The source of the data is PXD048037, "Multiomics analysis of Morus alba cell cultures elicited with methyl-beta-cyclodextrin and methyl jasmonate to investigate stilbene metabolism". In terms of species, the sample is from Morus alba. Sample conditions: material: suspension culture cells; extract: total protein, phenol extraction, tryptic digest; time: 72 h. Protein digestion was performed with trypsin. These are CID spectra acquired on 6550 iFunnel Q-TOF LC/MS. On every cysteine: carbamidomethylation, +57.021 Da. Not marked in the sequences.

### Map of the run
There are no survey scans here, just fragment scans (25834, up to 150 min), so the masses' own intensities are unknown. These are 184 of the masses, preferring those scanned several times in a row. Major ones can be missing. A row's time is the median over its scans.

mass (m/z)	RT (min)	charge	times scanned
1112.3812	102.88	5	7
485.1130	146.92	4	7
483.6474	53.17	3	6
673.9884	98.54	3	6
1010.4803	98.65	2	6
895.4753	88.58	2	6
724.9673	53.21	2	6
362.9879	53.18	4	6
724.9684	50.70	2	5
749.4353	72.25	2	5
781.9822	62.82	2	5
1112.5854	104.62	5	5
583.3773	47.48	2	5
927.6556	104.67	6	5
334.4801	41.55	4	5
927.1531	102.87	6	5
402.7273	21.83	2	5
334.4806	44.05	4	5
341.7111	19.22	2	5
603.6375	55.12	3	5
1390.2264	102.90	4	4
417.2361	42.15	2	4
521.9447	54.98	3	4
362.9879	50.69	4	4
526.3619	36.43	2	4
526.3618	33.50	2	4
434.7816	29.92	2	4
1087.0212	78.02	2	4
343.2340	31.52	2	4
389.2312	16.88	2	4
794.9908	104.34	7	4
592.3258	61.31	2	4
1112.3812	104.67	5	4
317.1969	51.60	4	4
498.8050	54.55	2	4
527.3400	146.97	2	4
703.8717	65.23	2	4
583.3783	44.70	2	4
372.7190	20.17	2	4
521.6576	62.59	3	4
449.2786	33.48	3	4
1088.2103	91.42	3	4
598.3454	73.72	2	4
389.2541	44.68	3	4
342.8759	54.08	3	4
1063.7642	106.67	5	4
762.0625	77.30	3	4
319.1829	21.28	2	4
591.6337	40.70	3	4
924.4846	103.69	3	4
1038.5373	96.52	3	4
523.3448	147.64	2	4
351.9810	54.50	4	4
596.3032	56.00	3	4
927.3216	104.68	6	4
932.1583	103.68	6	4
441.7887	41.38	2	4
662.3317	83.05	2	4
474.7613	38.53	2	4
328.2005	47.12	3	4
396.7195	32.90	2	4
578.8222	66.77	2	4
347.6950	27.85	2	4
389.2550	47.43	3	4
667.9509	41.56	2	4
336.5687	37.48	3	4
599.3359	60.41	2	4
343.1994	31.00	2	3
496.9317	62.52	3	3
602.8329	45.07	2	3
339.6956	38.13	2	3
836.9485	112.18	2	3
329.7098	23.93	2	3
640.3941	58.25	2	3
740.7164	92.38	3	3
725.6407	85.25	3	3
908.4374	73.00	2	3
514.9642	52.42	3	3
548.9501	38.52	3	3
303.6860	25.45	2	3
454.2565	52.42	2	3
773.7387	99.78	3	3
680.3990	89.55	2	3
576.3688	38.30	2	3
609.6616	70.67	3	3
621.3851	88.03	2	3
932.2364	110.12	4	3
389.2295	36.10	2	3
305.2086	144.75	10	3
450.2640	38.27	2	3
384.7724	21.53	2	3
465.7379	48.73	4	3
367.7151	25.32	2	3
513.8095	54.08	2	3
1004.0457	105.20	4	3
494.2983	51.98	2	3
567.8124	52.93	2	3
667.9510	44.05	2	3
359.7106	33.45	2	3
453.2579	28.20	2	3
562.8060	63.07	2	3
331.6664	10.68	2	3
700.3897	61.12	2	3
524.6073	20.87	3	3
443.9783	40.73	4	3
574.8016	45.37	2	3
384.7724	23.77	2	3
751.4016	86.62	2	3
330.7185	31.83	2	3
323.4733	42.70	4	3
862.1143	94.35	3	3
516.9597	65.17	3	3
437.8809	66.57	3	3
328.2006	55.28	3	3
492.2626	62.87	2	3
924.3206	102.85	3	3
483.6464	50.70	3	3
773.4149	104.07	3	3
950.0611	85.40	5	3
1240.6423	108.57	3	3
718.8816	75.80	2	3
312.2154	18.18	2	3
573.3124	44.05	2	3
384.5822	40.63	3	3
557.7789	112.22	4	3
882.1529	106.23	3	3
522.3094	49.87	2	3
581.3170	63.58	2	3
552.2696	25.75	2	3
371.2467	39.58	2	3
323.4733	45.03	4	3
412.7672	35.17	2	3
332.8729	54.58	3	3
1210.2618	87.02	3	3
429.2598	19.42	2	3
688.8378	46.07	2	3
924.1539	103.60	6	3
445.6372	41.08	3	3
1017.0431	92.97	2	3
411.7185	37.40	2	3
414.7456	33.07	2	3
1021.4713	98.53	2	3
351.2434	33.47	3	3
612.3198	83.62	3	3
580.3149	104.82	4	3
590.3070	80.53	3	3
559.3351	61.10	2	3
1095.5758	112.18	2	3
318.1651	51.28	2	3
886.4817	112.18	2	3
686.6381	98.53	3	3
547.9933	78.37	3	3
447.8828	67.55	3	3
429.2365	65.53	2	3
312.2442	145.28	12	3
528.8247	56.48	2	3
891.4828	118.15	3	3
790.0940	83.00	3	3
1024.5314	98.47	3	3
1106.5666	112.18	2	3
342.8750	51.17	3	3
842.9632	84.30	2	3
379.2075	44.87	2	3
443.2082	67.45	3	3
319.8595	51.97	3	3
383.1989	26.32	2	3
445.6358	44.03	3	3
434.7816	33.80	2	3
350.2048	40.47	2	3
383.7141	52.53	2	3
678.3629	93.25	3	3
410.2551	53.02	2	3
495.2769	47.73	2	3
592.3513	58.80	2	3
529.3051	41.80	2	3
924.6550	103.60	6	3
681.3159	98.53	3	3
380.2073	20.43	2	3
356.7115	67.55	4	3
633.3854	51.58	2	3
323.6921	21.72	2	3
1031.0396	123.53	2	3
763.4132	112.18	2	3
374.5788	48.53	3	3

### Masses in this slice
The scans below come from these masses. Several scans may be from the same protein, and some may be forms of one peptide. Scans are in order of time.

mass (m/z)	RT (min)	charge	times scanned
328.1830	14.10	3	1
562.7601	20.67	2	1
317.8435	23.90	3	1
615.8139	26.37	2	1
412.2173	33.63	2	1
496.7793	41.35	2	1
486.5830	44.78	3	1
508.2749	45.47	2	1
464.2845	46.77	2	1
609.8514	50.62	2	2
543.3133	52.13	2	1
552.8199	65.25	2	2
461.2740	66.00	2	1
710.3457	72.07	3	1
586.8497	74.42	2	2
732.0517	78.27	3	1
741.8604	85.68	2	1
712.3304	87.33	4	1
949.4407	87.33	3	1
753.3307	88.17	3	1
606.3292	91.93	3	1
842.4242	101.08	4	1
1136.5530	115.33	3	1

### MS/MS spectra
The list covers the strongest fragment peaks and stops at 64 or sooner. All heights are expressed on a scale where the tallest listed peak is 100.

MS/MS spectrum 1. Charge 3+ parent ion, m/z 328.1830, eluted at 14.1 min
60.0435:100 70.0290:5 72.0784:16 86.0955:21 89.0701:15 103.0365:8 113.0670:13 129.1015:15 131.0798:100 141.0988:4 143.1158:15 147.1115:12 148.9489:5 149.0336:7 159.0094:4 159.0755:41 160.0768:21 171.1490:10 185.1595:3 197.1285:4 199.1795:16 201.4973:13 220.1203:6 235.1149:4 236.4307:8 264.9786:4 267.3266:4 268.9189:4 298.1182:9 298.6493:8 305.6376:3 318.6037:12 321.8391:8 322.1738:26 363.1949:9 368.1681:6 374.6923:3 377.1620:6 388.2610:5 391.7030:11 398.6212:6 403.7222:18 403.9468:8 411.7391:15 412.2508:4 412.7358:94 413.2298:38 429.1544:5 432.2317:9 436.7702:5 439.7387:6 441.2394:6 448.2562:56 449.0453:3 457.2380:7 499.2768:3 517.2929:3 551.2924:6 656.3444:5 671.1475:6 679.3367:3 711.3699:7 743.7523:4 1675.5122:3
Best candidate: SAGLHEQIK
Certainty: 90%
Also possible: none
From: glucan endo-1,3-beta-D-glucosidase (V5XWU1, Morus alba)
Peak assignments: 60.0435 a1, 131.0798 a2, 412.7358 y7++, 448.2562 y8++, 159.0755 b2, 322.1738 parent-H2O+++, 86.0955 imm. L/I, 403.7222 y7-H2O++, 129.1015 y1-H2O, 147.1115 y1, 439.7387 y8-NH3++, 388.2610 y3, 517.2929 y4

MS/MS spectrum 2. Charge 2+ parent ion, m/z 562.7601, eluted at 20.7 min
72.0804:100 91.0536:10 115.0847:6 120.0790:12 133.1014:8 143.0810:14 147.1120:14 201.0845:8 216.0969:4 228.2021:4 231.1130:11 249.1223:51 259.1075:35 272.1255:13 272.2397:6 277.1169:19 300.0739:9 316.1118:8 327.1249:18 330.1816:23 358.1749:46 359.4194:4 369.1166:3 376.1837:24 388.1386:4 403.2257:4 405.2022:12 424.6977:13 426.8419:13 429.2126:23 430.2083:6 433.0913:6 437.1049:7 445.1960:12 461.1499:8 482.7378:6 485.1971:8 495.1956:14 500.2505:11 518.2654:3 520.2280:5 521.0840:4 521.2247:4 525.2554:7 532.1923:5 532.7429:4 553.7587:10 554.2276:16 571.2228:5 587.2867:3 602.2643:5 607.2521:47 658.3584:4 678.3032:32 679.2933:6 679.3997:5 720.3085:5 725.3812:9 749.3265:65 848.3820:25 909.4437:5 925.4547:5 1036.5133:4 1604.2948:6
Best candidate: EFVAASDEEK
Certainty: 99%
Also possible: none
From: protein disulfide-isomerase (L484_001906, W9R6P5, Morus notabilis)
Peak assignments: 72.0804 imm. V, 749.3265 y7, 249.1223 a2, 607.2521 y5, 358.1749 b3-H2O, 259.1075 b2-H2O, 678.3032 y6, 848.3820 y8, 376.1837 b3, 429.2126 b4-H2O, 277.1169 b2, 147.1120 y1, 143.0810 internal AA, 424.6977 y8++, 120.0790 imm. F, 405.2022 y3, 500.2505 b5-H2O, 553.7587 parent-H2O++, 461.1499 internal SDEE, 115.0847 internal AA-CO, 520.2280 y4, 720.3085 b7, 587.2867 b6-H2O, 518.2654 b5

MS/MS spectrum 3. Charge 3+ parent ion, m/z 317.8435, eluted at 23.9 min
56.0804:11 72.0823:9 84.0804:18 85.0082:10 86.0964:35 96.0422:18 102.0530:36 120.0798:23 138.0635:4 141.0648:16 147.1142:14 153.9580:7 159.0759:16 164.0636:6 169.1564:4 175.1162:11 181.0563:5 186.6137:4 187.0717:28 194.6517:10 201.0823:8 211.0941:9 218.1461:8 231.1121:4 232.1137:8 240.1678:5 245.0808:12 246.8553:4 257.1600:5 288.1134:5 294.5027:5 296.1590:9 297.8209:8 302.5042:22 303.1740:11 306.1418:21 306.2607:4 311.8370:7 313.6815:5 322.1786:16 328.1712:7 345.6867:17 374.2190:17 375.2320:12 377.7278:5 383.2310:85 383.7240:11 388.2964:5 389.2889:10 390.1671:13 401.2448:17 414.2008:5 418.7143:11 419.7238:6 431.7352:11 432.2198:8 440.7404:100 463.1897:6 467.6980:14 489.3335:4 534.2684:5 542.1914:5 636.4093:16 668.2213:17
Best candidate: ADEFTLKK
Certainty: 95%
Also possible: none
From: protein disulfide-isomerase (L484_001906, W9R6P5, Morus notabilis)
Peak assignments: 440.7404 y7++, 383.2310 y6++, 86.0964 imm. L/I, 187.0717 b2, 120.0798 imm. F, 84.0804 imm. K-NH3, 374.2190 y6-H2O++, 636.4093 y5, 159.0759 a2, 147.1142 y1, 431.7352 y7-H2O++, 194.6517 y3++, 311.8370 parent-H2O+++, 463.1897 b4, 388.2964 y3, 288.1134 a3, 489.3335 y4

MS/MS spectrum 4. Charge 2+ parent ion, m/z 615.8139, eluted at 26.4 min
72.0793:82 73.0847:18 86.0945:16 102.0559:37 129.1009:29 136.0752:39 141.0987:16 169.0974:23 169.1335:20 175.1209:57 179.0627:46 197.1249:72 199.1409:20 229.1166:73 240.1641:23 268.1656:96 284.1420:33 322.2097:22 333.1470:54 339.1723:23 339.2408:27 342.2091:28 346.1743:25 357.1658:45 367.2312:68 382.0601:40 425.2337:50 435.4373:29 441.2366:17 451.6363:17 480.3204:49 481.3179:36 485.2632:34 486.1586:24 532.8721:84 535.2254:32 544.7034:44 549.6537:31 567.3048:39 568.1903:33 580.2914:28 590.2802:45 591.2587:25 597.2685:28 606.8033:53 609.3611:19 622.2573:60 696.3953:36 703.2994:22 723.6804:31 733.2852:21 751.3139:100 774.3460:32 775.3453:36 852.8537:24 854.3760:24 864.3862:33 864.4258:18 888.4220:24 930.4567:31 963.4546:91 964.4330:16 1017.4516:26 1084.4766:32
Best candidate: APVVLESGNGCK
Certainty: 99%
Also possible: none
From: acetylornithine transaminase (L484_016256, W9R2Z0, Morus notabilis)
Peak assignments: 751.3139 y7, 268.1656 b3, 963.4546 y9, 72.0793 imm. V, 367.2312 b4, 622.2573 y6, 606.8033 parent-H2O++, 480.3204 b5, 102.0559 imm. E, 696.3953 b7, 864.3862 y8, 535.2254 y5, 129.1009 y1-H2O, 580.2914 y11++, 339.2408 a4, 169.0974 b2, 733.2852 y7-H2O, 609.3611 b6, 86.0945 imm. L/I

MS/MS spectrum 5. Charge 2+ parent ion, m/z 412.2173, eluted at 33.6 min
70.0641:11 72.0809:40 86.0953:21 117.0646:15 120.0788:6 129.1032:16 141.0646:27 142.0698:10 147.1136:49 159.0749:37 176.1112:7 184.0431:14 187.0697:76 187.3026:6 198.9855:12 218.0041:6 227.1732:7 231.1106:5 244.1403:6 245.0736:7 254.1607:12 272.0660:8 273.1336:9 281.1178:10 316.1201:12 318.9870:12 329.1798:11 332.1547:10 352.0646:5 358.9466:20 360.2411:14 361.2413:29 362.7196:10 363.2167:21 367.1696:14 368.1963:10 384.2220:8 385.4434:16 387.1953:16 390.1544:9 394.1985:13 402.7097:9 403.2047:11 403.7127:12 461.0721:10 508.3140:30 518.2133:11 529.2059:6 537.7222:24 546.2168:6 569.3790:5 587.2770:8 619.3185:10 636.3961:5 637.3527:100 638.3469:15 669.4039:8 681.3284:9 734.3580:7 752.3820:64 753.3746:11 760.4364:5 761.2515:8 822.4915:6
Against scan 3, this peptide measures about 128.09 Da lighter. Shared peaks include that scan's b2 and y1. Shifted by that mass: scan 3's y4 to 361.2413 (y3 here), y5 to 508.3140 (y4 here).
Best candidate: ADEFTLK
Certainty: 90%
Also possible: none
From: protein disulfide-isomerase (L484_001906, W9R6P5, Morus notabilis)
Peak assignments: 637.3527 y5, 187.0697 b2, 752.3820 y6, 147.1136 y1, 159.0749 a2, 508.3140 y4, 361.2413 y3, 86.0953 imm. L/I, 129.1032 y1-H2O, 316.1201 b3, 403.2047 parent-H2O++, 734.3580 y6-H2O, 120.0788 imm. F, 546.2168 b5-H2O

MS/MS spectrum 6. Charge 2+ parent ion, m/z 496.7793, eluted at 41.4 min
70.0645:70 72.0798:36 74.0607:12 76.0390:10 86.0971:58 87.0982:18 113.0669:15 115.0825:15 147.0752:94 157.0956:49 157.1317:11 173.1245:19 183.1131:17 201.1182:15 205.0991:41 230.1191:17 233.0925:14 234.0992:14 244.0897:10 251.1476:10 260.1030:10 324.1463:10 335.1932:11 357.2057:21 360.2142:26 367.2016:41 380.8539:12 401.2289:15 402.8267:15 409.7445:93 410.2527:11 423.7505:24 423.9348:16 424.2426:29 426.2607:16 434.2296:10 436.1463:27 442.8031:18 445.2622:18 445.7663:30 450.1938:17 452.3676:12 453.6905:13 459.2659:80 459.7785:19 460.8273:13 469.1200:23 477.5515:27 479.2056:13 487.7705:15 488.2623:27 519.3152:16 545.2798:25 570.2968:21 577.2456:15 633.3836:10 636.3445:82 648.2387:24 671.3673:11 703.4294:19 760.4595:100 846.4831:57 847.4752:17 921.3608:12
Best candidate: TMGALALTSK
Certainty: 70%
Also possible: none
From: acetylornithine transaminase (L484_016256, W9R2Z0, Morus notabilis), if the peptide is right
Peak assignments: 760.4595 y8, 86.0971 imm. L/I, 205.0991 a2, 488.2623 parent-NH3++, 545.2798 b6, 703.4294 y7, 519.3152 y5, 487.7705 parent-H2O++, 233.0925 b2, 74.0607 a1, 335.1932 y3

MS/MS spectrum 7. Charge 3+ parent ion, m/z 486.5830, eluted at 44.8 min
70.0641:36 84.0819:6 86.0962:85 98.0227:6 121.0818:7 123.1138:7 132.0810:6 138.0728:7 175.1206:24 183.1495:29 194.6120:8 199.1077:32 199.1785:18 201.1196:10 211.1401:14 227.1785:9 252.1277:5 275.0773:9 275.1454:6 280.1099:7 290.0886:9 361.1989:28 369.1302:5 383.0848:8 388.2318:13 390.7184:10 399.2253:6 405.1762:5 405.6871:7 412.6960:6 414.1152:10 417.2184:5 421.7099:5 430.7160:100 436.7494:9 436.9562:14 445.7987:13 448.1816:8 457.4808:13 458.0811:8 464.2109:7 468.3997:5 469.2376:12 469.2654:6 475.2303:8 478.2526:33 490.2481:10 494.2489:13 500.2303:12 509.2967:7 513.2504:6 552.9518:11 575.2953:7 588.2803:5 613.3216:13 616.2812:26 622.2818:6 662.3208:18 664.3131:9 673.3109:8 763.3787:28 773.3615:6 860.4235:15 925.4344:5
Best candidate: IIGHDINCFVNR
Certainty: 90%
Also possible: none
From: a variant or close relative of CCT-beta (L484_011662, W9S424, Morus notabilis)
Peak assignments: 86.0962 imm. L/I, 616.2812 y10++, 175.1206 y1, 199.1785 a2, 388.2318 y3, 664.3131 y11-NH3++, 227.1785 b2

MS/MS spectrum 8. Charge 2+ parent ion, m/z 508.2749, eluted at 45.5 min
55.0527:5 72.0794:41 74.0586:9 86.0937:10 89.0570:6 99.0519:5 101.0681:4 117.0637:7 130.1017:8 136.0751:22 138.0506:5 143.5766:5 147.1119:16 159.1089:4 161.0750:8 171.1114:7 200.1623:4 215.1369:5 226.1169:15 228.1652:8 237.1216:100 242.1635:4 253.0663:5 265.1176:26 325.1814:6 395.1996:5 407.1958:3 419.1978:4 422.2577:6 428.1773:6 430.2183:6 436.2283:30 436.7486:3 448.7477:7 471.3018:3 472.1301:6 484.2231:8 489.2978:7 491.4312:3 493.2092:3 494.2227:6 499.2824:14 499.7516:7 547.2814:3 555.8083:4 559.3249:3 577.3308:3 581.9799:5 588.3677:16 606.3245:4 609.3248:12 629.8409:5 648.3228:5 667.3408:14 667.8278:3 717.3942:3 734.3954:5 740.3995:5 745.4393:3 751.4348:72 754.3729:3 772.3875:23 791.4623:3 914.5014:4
Best candidate: TYYTNLIK
Certainty: 90%
Also possible: none
From: glucan endo-1,3-beta-D-glucosidase (V5XWU1, Morus alba)
Peak assignments: 237.1216 a2, 751.4348 y6, 265.1176 b2, 136.0751 imm. Y, 588.3677 y5, 147.1119 y1, 86.0937 imm. L/I, 74.0586 imm. T, 448.7477 y7-H2O++, 428.1773 b3, 734.3954 y6-NH3, 914.5014 y7

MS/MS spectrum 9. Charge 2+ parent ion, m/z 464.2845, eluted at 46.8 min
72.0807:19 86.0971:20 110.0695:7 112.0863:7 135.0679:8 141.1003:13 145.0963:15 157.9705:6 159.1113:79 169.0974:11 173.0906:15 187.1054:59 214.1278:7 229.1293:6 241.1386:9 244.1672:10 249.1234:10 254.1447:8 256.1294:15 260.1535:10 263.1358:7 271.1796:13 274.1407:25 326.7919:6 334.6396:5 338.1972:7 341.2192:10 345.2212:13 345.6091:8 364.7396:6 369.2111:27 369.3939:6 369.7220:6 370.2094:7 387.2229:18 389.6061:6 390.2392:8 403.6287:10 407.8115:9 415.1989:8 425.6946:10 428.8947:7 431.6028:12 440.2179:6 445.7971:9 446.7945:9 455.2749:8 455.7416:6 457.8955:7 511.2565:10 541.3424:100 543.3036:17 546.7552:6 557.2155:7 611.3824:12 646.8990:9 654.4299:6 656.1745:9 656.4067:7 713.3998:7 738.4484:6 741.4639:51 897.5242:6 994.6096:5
Best candidate: SVSIPVVAR
Certainty: 98%
Also possible: none
From: Putative pyridoxal biosynthesis protein (L484_026191, W9R6F5, Morus notabilis)
Peak assignments: 541.3424 y5, 159.1113 a2, 187.1054 b2, 741.4639 y7, 369.2111 b4-H2O, 274.1407 b3, 86.0971 imm. L/I, 72.0807 imm. V, 387.2229 b4, 256.1294 b3-H2O, 271.1796 y5++, 345.2212 y3, 169.0974 b2-H2O, 455.2749 parent-H2O++, 112.0863 imm. R-NH3, 654.4299 y6, 229.1293 y2-NH3

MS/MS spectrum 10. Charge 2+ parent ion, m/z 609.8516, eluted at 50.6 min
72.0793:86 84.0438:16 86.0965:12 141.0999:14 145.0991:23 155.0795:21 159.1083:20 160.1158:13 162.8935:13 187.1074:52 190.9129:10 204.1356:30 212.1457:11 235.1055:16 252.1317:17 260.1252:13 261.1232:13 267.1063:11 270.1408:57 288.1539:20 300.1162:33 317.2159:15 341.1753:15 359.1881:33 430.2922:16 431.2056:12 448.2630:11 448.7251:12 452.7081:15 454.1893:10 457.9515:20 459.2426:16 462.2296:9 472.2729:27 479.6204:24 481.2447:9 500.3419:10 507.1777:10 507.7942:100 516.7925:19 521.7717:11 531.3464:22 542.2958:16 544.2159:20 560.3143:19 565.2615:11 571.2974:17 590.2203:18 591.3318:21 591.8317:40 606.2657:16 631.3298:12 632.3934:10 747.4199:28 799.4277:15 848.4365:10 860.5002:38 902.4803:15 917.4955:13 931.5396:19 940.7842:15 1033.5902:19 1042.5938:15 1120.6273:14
Best candidate: VSTAIDTTLIGK
Certainty: 99%
Also possible: none
From: glucan endo-1,3-beta-D-glucosidase (V5XWU1, Morus alba)
Peak assignments: 507.7942 y10-H2O++, 72.0793 imm. V, 270.1408 b3-H2O, 187.1074 b2, 860.5002 y8, 359.1881 b4, 204.1356 y2, 747.4199 y7, 472.2729 b5, 531.3464 y5, 288.1539 b3, 931.5396 y9, 516.7925 y10++, 560.3143 y11++, 430.2922 y4, 341.1753 b4-H2O, 317.2159 y3, 902.4803 b9, 86.0965 imm. L/I, 632.3934 y6

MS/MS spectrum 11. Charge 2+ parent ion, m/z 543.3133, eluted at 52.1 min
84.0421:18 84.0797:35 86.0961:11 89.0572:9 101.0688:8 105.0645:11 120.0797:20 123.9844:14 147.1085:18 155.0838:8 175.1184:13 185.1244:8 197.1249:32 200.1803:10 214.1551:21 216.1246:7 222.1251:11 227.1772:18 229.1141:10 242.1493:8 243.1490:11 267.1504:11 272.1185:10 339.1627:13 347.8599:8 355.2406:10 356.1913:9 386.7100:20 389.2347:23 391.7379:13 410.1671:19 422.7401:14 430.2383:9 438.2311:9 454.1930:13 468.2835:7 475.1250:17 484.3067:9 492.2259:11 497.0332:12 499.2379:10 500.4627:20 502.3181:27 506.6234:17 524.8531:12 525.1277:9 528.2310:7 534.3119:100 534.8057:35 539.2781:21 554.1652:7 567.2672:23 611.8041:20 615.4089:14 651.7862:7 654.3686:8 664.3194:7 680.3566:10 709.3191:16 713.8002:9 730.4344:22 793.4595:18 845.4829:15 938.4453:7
Best candidate: QLNDLLIEK
Certainty: 99%
Also possible: none
From: Glutamate decarboxylase (L484_007798, W9REF8, Morus notabilis)
Peak assignments: 534.3119 parent-H2O++, 84.0797 imm. K-NH3, 534.8057 parent-NH3++, 502.3181 y4, 389.2347 y3, 567.2672 b5-NH3, 730.4344 y6, 214.1551 a2, 793.4595 b7-NH3, 615.4089 y5, 422.7401 y7++, 339.1627 b3-NH3, 454.1930 b4-NH3, 86.0961 imm. L/I, 243.1490 y4-NH3++, 680.3566 b6-NH3, 356.1913 b3, 484.3067 y4-H2O, 242.1493 b2

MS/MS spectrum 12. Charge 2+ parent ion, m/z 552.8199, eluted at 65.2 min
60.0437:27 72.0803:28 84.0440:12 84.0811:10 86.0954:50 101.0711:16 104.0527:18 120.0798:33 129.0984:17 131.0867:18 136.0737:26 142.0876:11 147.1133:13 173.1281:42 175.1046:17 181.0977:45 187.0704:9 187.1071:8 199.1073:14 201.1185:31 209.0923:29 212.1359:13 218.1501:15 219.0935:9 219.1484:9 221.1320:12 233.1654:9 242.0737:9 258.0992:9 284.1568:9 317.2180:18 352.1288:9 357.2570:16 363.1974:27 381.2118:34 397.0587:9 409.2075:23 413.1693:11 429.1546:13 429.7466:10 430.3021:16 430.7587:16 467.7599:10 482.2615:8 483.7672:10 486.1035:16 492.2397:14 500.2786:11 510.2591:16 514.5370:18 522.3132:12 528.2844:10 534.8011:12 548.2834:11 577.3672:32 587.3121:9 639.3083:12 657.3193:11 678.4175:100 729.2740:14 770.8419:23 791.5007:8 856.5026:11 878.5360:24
Best candidate: EPSITFLVAK
Certainty: 99%
Also possible: none
From: Aspartic proteinase (L484_008067, W9RRG4, Morus notabilis)
Peak assignments: 678.4175 y6, 86.0954 imm. L/I, 120.0798 imm. F, 577.3672 y5, 209.0923 b2-H2O, 72.0803 imm. V, 60.0437 imm. S, 878.5360 y8, 409.2075 b4-H2O, 317.2180 y3, 510.2591 b5-H2O, 430.3021 y4, 218.1501 y2, 199.1073 a2, 147.1133 y1, 84.0440 imm. E-H2O, 657.3193 b6-H2O, 84.0811 imm. K-NH3, 791.5007 y7

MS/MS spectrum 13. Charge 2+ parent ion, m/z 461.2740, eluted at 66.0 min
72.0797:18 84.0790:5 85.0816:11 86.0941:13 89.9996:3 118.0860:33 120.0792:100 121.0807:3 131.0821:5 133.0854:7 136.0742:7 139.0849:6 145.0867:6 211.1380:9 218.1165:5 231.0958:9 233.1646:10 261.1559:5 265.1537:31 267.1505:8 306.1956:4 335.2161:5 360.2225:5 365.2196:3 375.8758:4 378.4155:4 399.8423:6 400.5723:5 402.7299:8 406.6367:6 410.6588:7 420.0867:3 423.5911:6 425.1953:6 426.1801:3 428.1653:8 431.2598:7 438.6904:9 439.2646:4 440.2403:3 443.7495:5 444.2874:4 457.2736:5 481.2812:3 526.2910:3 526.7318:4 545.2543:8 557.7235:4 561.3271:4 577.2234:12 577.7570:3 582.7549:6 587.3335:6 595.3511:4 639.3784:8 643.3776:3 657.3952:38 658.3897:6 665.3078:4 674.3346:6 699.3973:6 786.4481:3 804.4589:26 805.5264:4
Best candidate: KNTLSLFV
Certainty: 80%
Also possible: none
From: protein disulfide-isomerase (L484_001906, W9R6P5, Morus notabilis), if the peptide is right
Peak assignments: 120.0792 imm. F, 657.3952 b6, 118.0860 y1, 265.1537 y2, 804.4589 b7, 72.0797 imm. V, 86.0941 imm. L/I, 639.3784 b6-H2O, 402.7299 b7++, 84.0790 imm. K-NH3, 457.2736 b4, 439.2646 b4-H2O, 121.0807 imm. F isotope, 786.4481 b7-H2O, 526.2910 b5-H2O

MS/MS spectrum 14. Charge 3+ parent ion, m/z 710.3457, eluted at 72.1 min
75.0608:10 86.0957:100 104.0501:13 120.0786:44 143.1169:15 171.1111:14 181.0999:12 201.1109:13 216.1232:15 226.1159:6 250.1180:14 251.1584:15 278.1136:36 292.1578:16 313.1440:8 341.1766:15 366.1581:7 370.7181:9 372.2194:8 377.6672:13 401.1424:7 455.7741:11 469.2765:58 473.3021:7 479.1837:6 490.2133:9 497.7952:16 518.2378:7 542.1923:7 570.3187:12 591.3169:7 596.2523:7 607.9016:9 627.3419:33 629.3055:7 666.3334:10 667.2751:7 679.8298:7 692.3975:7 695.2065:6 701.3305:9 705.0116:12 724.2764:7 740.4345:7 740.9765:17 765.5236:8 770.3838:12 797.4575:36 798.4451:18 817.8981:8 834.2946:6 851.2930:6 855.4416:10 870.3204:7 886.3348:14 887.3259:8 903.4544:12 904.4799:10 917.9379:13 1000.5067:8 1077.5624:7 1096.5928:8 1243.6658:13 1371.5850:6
Best candidate: NYMDAQYFGEIGIGTPPQK
Certainty: 90%
Also possible: none
From: Aspartic proteinase (L484_008067, W9RRG4, Morus notabilis)
Peak assignments: 86.0957 imm. L/I, 469.2765 y4, 120.0786 imm. F, 797.4575 y8, 278.1136 b2, 627.3419 y6, 143.1169 internal IG-CO, 250.1180 a2, 171.1111 internal IG, 886.3348 b7, 1243.6658 y12, 104.0501 imm. M, 917.9379 y17-NH3++, 570.3187 y5, 455.7741 y9++, 370.7181 y7++, 1096.5928 y11, 372.2194 y3, 740.4345 y7, 1371.5850 b12-H2O, 226.1159 internal PQ

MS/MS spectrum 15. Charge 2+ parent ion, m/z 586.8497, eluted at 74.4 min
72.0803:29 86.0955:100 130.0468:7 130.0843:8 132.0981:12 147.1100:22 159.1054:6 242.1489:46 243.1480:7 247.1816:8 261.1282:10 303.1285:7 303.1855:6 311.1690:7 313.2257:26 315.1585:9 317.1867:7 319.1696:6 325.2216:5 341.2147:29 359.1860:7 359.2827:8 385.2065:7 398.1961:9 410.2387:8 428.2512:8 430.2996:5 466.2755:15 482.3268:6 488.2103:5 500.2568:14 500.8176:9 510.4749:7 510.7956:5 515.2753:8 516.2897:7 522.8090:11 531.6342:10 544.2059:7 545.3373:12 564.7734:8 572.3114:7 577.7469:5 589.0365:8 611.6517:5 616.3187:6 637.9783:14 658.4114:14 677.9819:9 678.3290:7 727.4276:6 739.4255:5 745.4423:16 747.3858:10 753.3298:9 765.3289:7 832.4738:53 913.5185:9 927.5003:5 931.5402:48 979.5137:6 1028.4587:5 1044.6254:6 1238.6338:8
Best candidate: AGIVSSLDALVK
Certainty: 99%
Also possible: none
From: protein disulfide-isomerase (L484_001906, W9R6P5, Morus notabilis)
Peak assignments: 86.0955 imm. L/I, 832.4738 y8, 931.5402 y9, 242.1489 b3, 341.2147 b4, 72.0803 imm. V, 147.1100 y1, 745.4423 y7, 466.2755 y9++, 658.4114 y6, 522.8090 y10++, 913.5185 y9-H2O, 410.2387 b5-H2O, 428.2512 b5, 515.2753 b6, 130.0843 y1-NH3, 1044.6254 y10, 727.4276 y7-H2O, 927.5003 b10, 430.2996 y4

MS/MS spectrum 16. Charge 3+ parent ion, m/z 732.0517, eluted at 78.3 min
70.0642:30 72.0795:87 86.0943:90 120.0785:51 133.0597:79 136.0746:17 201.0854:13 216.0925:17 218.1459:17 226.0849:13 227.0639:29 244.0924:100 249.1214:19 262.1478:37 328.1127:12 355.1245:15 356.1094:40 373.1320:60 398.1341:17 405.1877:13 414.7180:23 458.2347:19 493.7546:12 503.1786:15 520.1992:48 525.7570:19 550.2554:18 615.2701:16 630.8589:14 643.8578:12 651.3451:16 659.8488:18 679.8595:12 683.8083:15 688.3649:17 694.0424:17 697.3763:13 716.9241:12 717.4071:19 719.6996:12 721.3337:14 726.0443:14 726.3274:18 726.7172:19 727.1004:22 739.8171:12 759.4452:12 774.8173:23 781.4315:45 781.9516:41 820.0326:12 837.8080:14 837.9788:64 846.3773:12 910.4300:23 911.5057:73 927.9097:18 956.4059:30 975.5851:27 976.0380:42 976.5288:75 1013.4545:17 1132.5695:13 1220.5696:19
Best candidate: DQEFIEATREPSITFLVAK
Certainty: 90%
Also possible: none
From: Aspartic proteinase (L484_008067, W9RRG4, Morus notabilis)
Peak assignments: 244.0924 b2, 86.0943 imm. L/I, 72.0795 imm. V, 911.5057 y16++, 837.9788 y15++, 373.1320 b3, 120.0785 imm. F, 520.1992 b4, 781.4315 y14++, 976.0380 y17++, 356.1094 b3-NH3, 70.0642 imm. P, 227.0639 b2-NH3, 975.5851 y9, 458.2347 internal EATR, 249.1214 internal TF, 218.1459 y2, 615.2701 b5-H2O, 503.1786 b4-NH3, 355.1245 b3-H2O, 726.0443 parent-H2O+++, 630.8589 y11++, 201.0854 internal EA, 226.0849 b2-H2O, 716.9241 y13++

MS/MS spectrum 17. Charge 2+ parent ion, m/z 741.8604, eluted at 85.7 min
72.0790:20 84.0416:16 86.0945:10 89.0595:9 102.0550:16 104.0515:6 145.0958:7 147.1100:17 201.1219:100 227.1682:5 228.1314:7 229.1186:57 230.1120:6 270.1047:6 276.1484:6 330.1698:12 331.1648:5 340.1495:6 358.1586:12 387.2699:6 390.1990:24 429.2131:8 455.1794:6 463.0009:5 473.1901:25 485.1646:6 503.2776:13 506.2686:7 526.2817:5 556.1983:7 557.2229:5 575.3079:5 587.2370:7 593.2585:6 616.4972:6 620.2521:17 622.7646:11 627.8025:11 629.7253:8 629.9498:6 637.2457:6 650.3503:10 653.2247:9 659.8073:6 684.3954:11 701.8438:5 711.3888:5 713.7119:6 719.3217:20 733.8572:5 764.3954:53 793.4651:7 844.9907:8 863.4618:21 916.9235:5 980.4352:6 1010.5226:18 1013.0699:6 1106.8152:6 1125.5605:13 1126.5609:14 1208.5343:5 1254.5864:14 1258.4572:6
Best candidate: DLEDFVNFINEK
Certainty: 99%
Also possible: none
From: protein disulfide-isomerase (L484_001906, W9R6P5, Morus notabilis)
Peak assignments: 201.1219 a2, 229.1186 b2, 764.3954 y6, 473.1901 b4, 390.1990 y3, 863.4618 y7, 719.3217 b6, 72.0790 imm. V, 1010.5226 y8, 147.1100 y1, 620.2521 b5, 102.0550 imm. E, 1254.5864 y10, 1126.5609 y9 isotope, 1125.5605 y9, 503.2776 y4, 358.1586 b3, 330.1698 a3, 627.8025 y10++, 650.3503 y5, 86.0945 imm. L/I, 455.1794 b4-H2O, 340.1495 b3-H2O, 980.4352 b8

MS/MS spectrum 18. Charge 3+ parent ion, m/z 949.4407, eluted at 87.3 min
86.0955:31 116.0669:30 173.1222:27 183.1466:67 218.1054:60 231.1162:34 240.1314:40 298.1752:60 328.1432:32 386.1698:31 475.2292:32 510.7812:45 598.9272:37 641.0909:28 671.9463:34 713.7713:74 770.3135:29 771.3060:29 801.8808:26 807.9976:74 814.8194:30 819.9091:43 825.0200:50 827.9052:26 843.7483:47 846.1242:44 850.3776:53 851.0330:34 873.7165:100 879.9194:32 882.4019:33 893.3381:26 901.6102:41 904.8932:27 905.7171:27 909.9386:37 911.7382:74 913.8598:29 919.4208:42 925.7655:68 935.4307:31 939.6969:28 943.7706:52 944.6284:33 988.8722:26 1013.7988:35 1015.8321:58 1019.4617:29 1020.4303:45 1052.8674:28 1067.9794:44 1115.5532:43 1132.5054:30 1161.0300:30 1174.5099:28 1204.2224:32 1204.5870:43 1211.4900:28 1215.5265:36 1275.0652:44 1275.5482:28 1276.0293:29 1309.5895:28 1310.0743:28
Best candidate: LPSPMGESAVDCGSLSSLPDVSFTIGGK + a potassium ion in place of a proton (+37.956 Da) (site open)
Certainty: 25%
Also possible: none
From: Aspartic proteinase (L484_008067, W9RRG4, Morus notabilis), if the peptide is right
Peak assignments: 911.7382 y27+++, 183.1466 a2, 298.1752 b3, 850.3776 y25+++, 943.7706 parent-NH3+++, 510.7812 y10++, 1067.9794 y21++, 1275.0652 y25++, 86.0955 imm. L/I, 1161.0300 y23++, 1132.5054 y22++, 1309.5895 y26-H2O++, 1310.0743 y26-NH3++

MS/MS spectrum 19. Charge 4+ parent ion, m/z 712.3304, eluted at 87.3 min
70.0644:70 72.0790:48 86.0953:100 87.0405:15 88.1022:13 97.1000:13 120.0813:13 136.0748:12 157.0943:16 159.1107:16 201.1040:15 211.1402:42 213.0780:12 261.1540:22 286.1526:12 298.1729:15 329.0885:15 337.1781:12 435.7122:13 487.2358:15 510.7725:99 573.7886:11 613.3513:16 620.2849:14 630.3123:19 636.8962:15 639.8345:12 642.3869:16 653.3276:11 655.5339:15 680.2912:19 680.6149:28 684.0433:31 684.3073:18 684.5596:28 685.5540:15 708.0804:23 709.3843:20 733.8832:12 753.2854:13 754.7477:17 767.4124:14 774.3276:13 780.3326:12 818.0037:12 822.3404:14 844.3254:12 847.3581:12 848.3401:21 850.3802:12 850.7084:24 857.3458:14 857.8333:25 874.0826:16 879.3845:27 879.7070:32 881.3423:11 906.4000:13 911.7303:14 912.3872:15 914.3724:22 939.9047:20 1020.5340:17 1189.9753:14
Best candidate: LPSPMGESAVDCGSLSSLPDVSFTIGGK, carrying a potassium ion in place of a proton (+37.956 Da) at an undetermined site
Certainty: 40%
Also possible: none
From: Aspartic proteinase (L484_008067, W9RRG4, Morus notabilis), if the peptide is right
Peak assignments: 86.0953 imm. L/I, 510.7725 y10++, 70.0644 imm. P, 72.0790 imm. V, 211.1402 b2, 708.0804 parent-NH3++++, 261.1540 y3, 709.3843 y7, 1020.5340 y10, 298.1729 b3, 120.0813 imm. F

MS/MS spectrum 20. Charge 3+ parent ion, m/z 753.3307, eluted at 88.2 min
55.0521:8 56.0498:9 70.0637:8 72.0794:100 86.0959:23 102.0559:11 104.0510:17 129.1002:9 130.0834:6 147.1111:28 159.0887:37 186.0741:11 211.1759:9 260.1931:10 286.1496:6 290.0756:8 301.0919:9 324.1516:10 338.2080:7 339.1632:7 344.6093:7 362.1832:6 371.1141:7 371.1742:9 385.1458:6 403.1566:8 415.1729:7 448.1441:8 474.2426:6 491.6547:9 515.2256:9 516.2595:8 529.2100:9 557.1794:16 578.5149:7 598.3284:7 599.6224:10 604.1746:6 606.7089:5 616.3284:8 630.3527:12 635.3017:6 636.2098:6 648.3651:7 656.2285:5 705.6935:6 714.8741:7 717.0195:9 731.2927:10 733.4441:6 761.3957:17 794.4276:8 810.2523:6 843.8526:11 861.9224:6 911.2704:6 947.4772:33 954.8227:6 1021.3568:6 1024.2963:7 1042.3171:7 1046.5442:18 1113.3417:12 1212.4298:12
Best candidate: DGMCSACEMAVVWMQNQIK
Certainty: 90%
Also possible: none
From: Aspartic proteinase (L484_008067, W9RRG4, Morus notabilis)
Peak assignments: 72.0794 imm. V, 159.0887 imm. W, 947.4772 y7, 147.1111 y1, 86.0959 imm. L/I, 1046.5442 y8, 104.0510 imm. M, 761.3957 y6, 1212.4298 b11, 1113.3417 b10, 630.3527 y5, 102.0559 imm. E, 260.1931 y2, 516.2595 internal VVWM, 1042.3171 b9, 1024.2963 b9-H2O, 474.2426 y7++, 911.2704 b8, 604.1746 b6-H2O

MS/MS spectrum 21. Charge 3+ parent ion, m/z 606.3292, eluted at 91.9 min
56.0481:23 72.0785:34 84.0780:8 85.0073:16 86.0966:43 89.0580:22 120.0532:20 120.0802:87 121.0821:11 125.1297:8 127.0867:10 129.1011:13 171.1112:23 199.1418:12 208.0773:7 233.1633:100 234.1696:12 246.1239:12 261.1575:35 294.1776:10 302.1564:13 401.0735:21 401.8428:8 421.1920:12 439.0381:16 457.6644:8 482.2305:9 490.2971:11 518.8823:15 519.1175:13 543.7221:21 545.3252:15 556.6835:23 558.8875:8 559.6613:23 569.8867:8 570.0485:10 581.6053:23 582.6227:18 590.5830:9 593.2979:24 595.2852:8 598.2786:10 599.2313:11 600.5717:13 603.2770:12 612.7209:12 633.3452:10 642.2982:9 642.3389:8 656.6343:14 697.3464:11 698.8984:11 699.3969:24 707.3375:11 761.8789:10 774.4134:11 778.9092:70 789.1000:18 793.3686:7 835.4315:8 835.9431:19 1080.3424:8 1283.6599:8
Best candidate: FLCLELSHVDIPVFK
Certainty: 90%
Also possible: none
From: 2-methoxy-6-polyprenyl-1,4-benzoquinol methylase, mitochondrial (COQ5, W9SUN1, Morus notabilis)
Peak assignments: 233.1633 a2, 120.0802 imm. F, 778.9092 y13++, 86.0966 imm. L/I, 261.1575 b2, 72.0785 imm. V, 835.9431 b14++, 129.1011 y1-H2O, 421.1920 b3, 490.2971 y4, 698.8984 y12++, 121.0821 imm. F isotope, 633.3452 y11-H2O++, 294.1776 y2

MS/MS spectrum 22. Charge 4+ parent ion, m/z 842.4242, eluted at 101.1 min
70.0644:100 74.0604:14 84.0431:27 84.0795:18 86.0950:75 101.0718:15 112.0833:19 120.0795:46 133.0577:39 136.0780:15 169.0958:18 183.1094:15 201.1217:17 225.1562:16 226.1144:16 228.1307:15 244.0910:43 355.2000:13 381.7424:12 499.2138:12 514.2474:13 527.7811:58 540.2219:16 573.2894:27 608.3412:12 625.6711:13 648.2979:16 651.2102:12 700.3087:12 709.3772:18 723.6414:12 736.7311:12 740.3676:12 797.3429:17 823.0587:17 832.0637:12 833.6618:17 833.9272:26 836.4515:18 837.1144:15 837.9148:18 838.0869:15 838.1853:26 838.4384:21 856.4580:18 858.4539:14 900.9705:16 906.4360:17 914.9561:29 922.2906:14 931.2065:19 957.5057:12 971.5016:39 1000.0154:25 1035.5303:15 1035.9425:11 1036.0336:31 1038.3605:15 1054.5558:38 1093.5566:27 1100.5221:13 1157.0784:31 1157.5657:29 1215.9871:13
Best candidate: SKEDLPEELIFHINYLGADQPTFTLNFSK
Certainty: 90%
Also possible: none
From: Glutamate decarboxylase (L484_007798, W9REF8, Morus notabilis)
Peak assignments: 70.0644 imm. P, 86.0950 imm. L/I, 527.7811 y9++, 120.0795 imm. F, 244.0910 internal DQ, 971.5016 b16++, 1054.5558 y9, 1036.0336 b18++ isotope, 1157.0784 b20++, 914.9561 b15++, 573.2894 b5, 84.0431 imm. E-H2O, 838.1853 parent-NH3++++, 1000.0154 b17++, 838.4384 y7-H2O, 856.4580 y7, 84.0795 imm. K-NH3, 837.9148 parent-H2O++++, 906.4360 b15-NH3++, 101.0718 imm. Q, 1035.5303 b18++, 136.0780 imm. Y, 74.0604 y1++, 355.2000 y6++, 957.5057 y8, 608.3412 y5

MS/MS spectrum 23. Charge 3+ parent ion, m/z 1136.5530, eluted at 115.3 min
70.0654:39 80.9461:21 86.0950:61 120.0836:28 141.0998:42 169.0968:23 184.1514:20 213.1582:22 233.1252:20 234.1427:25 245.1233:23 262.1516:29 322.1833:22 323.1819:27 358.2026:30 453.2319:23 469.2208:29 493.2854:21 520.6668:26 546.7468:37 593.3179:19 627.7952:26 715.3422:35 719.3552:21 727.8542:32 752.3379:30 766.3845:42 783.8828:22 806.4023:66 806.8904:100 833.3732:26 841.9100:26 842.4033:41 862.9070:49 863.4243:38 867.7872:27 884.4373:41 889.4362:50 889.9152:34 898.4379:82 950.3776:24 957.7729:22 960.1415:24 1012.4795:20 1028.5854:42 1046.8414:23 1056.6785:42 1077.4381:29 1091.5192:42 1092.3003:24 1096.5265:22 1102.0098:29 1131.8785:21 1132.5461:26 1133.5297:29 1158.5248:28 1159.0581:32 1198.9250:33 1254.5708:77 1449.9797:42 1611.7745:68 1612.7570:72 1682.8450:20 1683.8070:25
Best candidate: TGWDTPIHVDAASGGFIAPFLYPELEWDFR
Certainty: 60%
Also possible: none
From: Glutamate decarboxylase (L484_007798, W9REF8, Morus notabilis), if the peptide is right
Peak assignments: 1254.5708 y9, 1612.7570 b16, 1611.7745 y12, 806.4023 y12++, 86.0950 imm. L/I, 889.4362 y14-H2O++, 1091.5192 y8, 70.0654 imm. P, 863.4243 b17++, 889.9152 b18-H2O++, 1159.0581 b22++, 752.3379 y5, 120.0836 imm. F, 627.7952 y9++, 841.9100 y13++, 322.1833 y2, 1682.8450 y13

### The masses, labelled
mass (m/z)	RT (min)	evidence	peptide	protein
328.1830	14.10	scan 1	SAGLHEQIK	glucan endo-1,3-beta-D-glucosidase (V5XWU1)
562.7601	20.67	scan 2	EFVAASDEEK	protein disulfide-isomerase (W9R6P5)
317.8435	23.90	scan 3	ADEFTLKK	protein disulfide-isomerase (W9R6P5)
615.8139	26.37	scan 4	APVVLESGNGCK	acetylornithine transaminase (W9R2Z0)
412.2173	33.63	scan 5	ADEFTLK	protein disulfide-isomerase (W9R6P5)
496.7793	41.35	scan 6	TMGALALTSK (uncertain)	acetylornithine transaminase (W9R2Z0), if the peptide is right
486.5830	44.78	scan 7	IIGHDINCFVNR	a variant or close relative of CCT-beta (W9S424)
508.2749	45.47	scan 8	TYYTNLIK	glucan endo-1,3-beta-D-glucosidase (V5XWU1)
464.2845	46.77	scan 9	SVSIPVVAR	Putative pyridoxal biosynthesis protein (W9R6F5)
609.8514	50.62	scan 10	VSTAIDTTLIGK	glucan endo-1,3-beta-D-glucosidase (V5XWU1)
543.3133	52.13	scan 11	QLNDLLIEK	Glutamate decarboxylase (W9REF8)
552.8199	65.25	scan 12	EPSITFLVAK	Aspartic proteinase (W9RRG4)
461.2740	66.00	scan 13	KNTLSLFV (uncertain)	protein disulfide-isomerase (W9R6P5), if the peptide is right
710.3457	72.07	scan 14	NYMDAQYFGEIGIGTPPQK	Aspartic proteinase (W9RRG4)
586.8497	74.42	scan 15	AGIVSSLDALVK	protein disulfide-isomerase (W9R6P5)
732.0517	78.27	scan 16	DQEFIEATREPSITFLVAK	Aspartic proteinase (W9RRG4)
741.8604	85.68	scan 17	DLEDFVNFINEK	protein disulfide-isomerase (W9R6P5)
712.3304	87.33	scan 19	LPSPMGESAVDCGSLSSLPDVSFTIGGK, carrying a potassium ion in place of a proton (+37.956 Da) at an undetermined site (only a guess)	Aspartic proteinase (W9RRG4), if the peptide is right
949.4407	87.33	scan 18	LPSPMGESAVDCGSLSSLPDVSFTIGGK with a potassium ion in place of a proton (+37.956 Da); the site is not settled (only a guess)	Aspartic proteinase (W9RRG4), if the peptide is right
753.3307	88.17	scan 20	DGMCSACEMAVVWMQNQIK	Aspartic proteinase (W9RRG4)
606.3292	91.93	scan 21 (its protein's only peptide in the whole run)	FLCLELSHVDIPVFK	COQ5 (rests on one peptide)
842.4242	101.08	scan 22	SKEDLPEELIFHINYLGADQPTFTLNFSK	Glutamate decarboxylase (W9REF8)
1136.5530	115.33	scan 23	TGWDTPIHVDAASGGFIAPFLYPELEWDFR (uncertain)	Glutamate decarboxylase (W9REF8), if the peptide is right

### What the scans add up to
- Scans 1, 8 and 10: 3 peptides of glucan endo-1,3-beta-D-glucosidase (V5XWU1, Morus alba). These scans cover residues 145-165 and 281-288 of its 342 residues.
- Scans 2, 3, 5, 15 and 17: 5 peptides of protein disulfide-isomerase (L484_001906, W9R6P5, Morus notabilis). These scans cover residues 239-250, 265-286 and 346-353 of its 360 residues. Scan 13 may belong here too.
- Scans 11 and 22: 2 peptides of Glutamate decarboxylase (L484_007798, W9REF8, Morus notabilis). These scans cover residues 86-94 and 155-183 of its 364 residues. Scan 23 may belong here too.
- Scans 12, 14, 16 and 20: 4 peptides of Aspartic proteinase (L484_008067, W9RRG4, Morus notabilis). These scans cover residues 84-102, 175-193 and 385-403 of its 514 residues. Scans 18 and 19 may belong here too.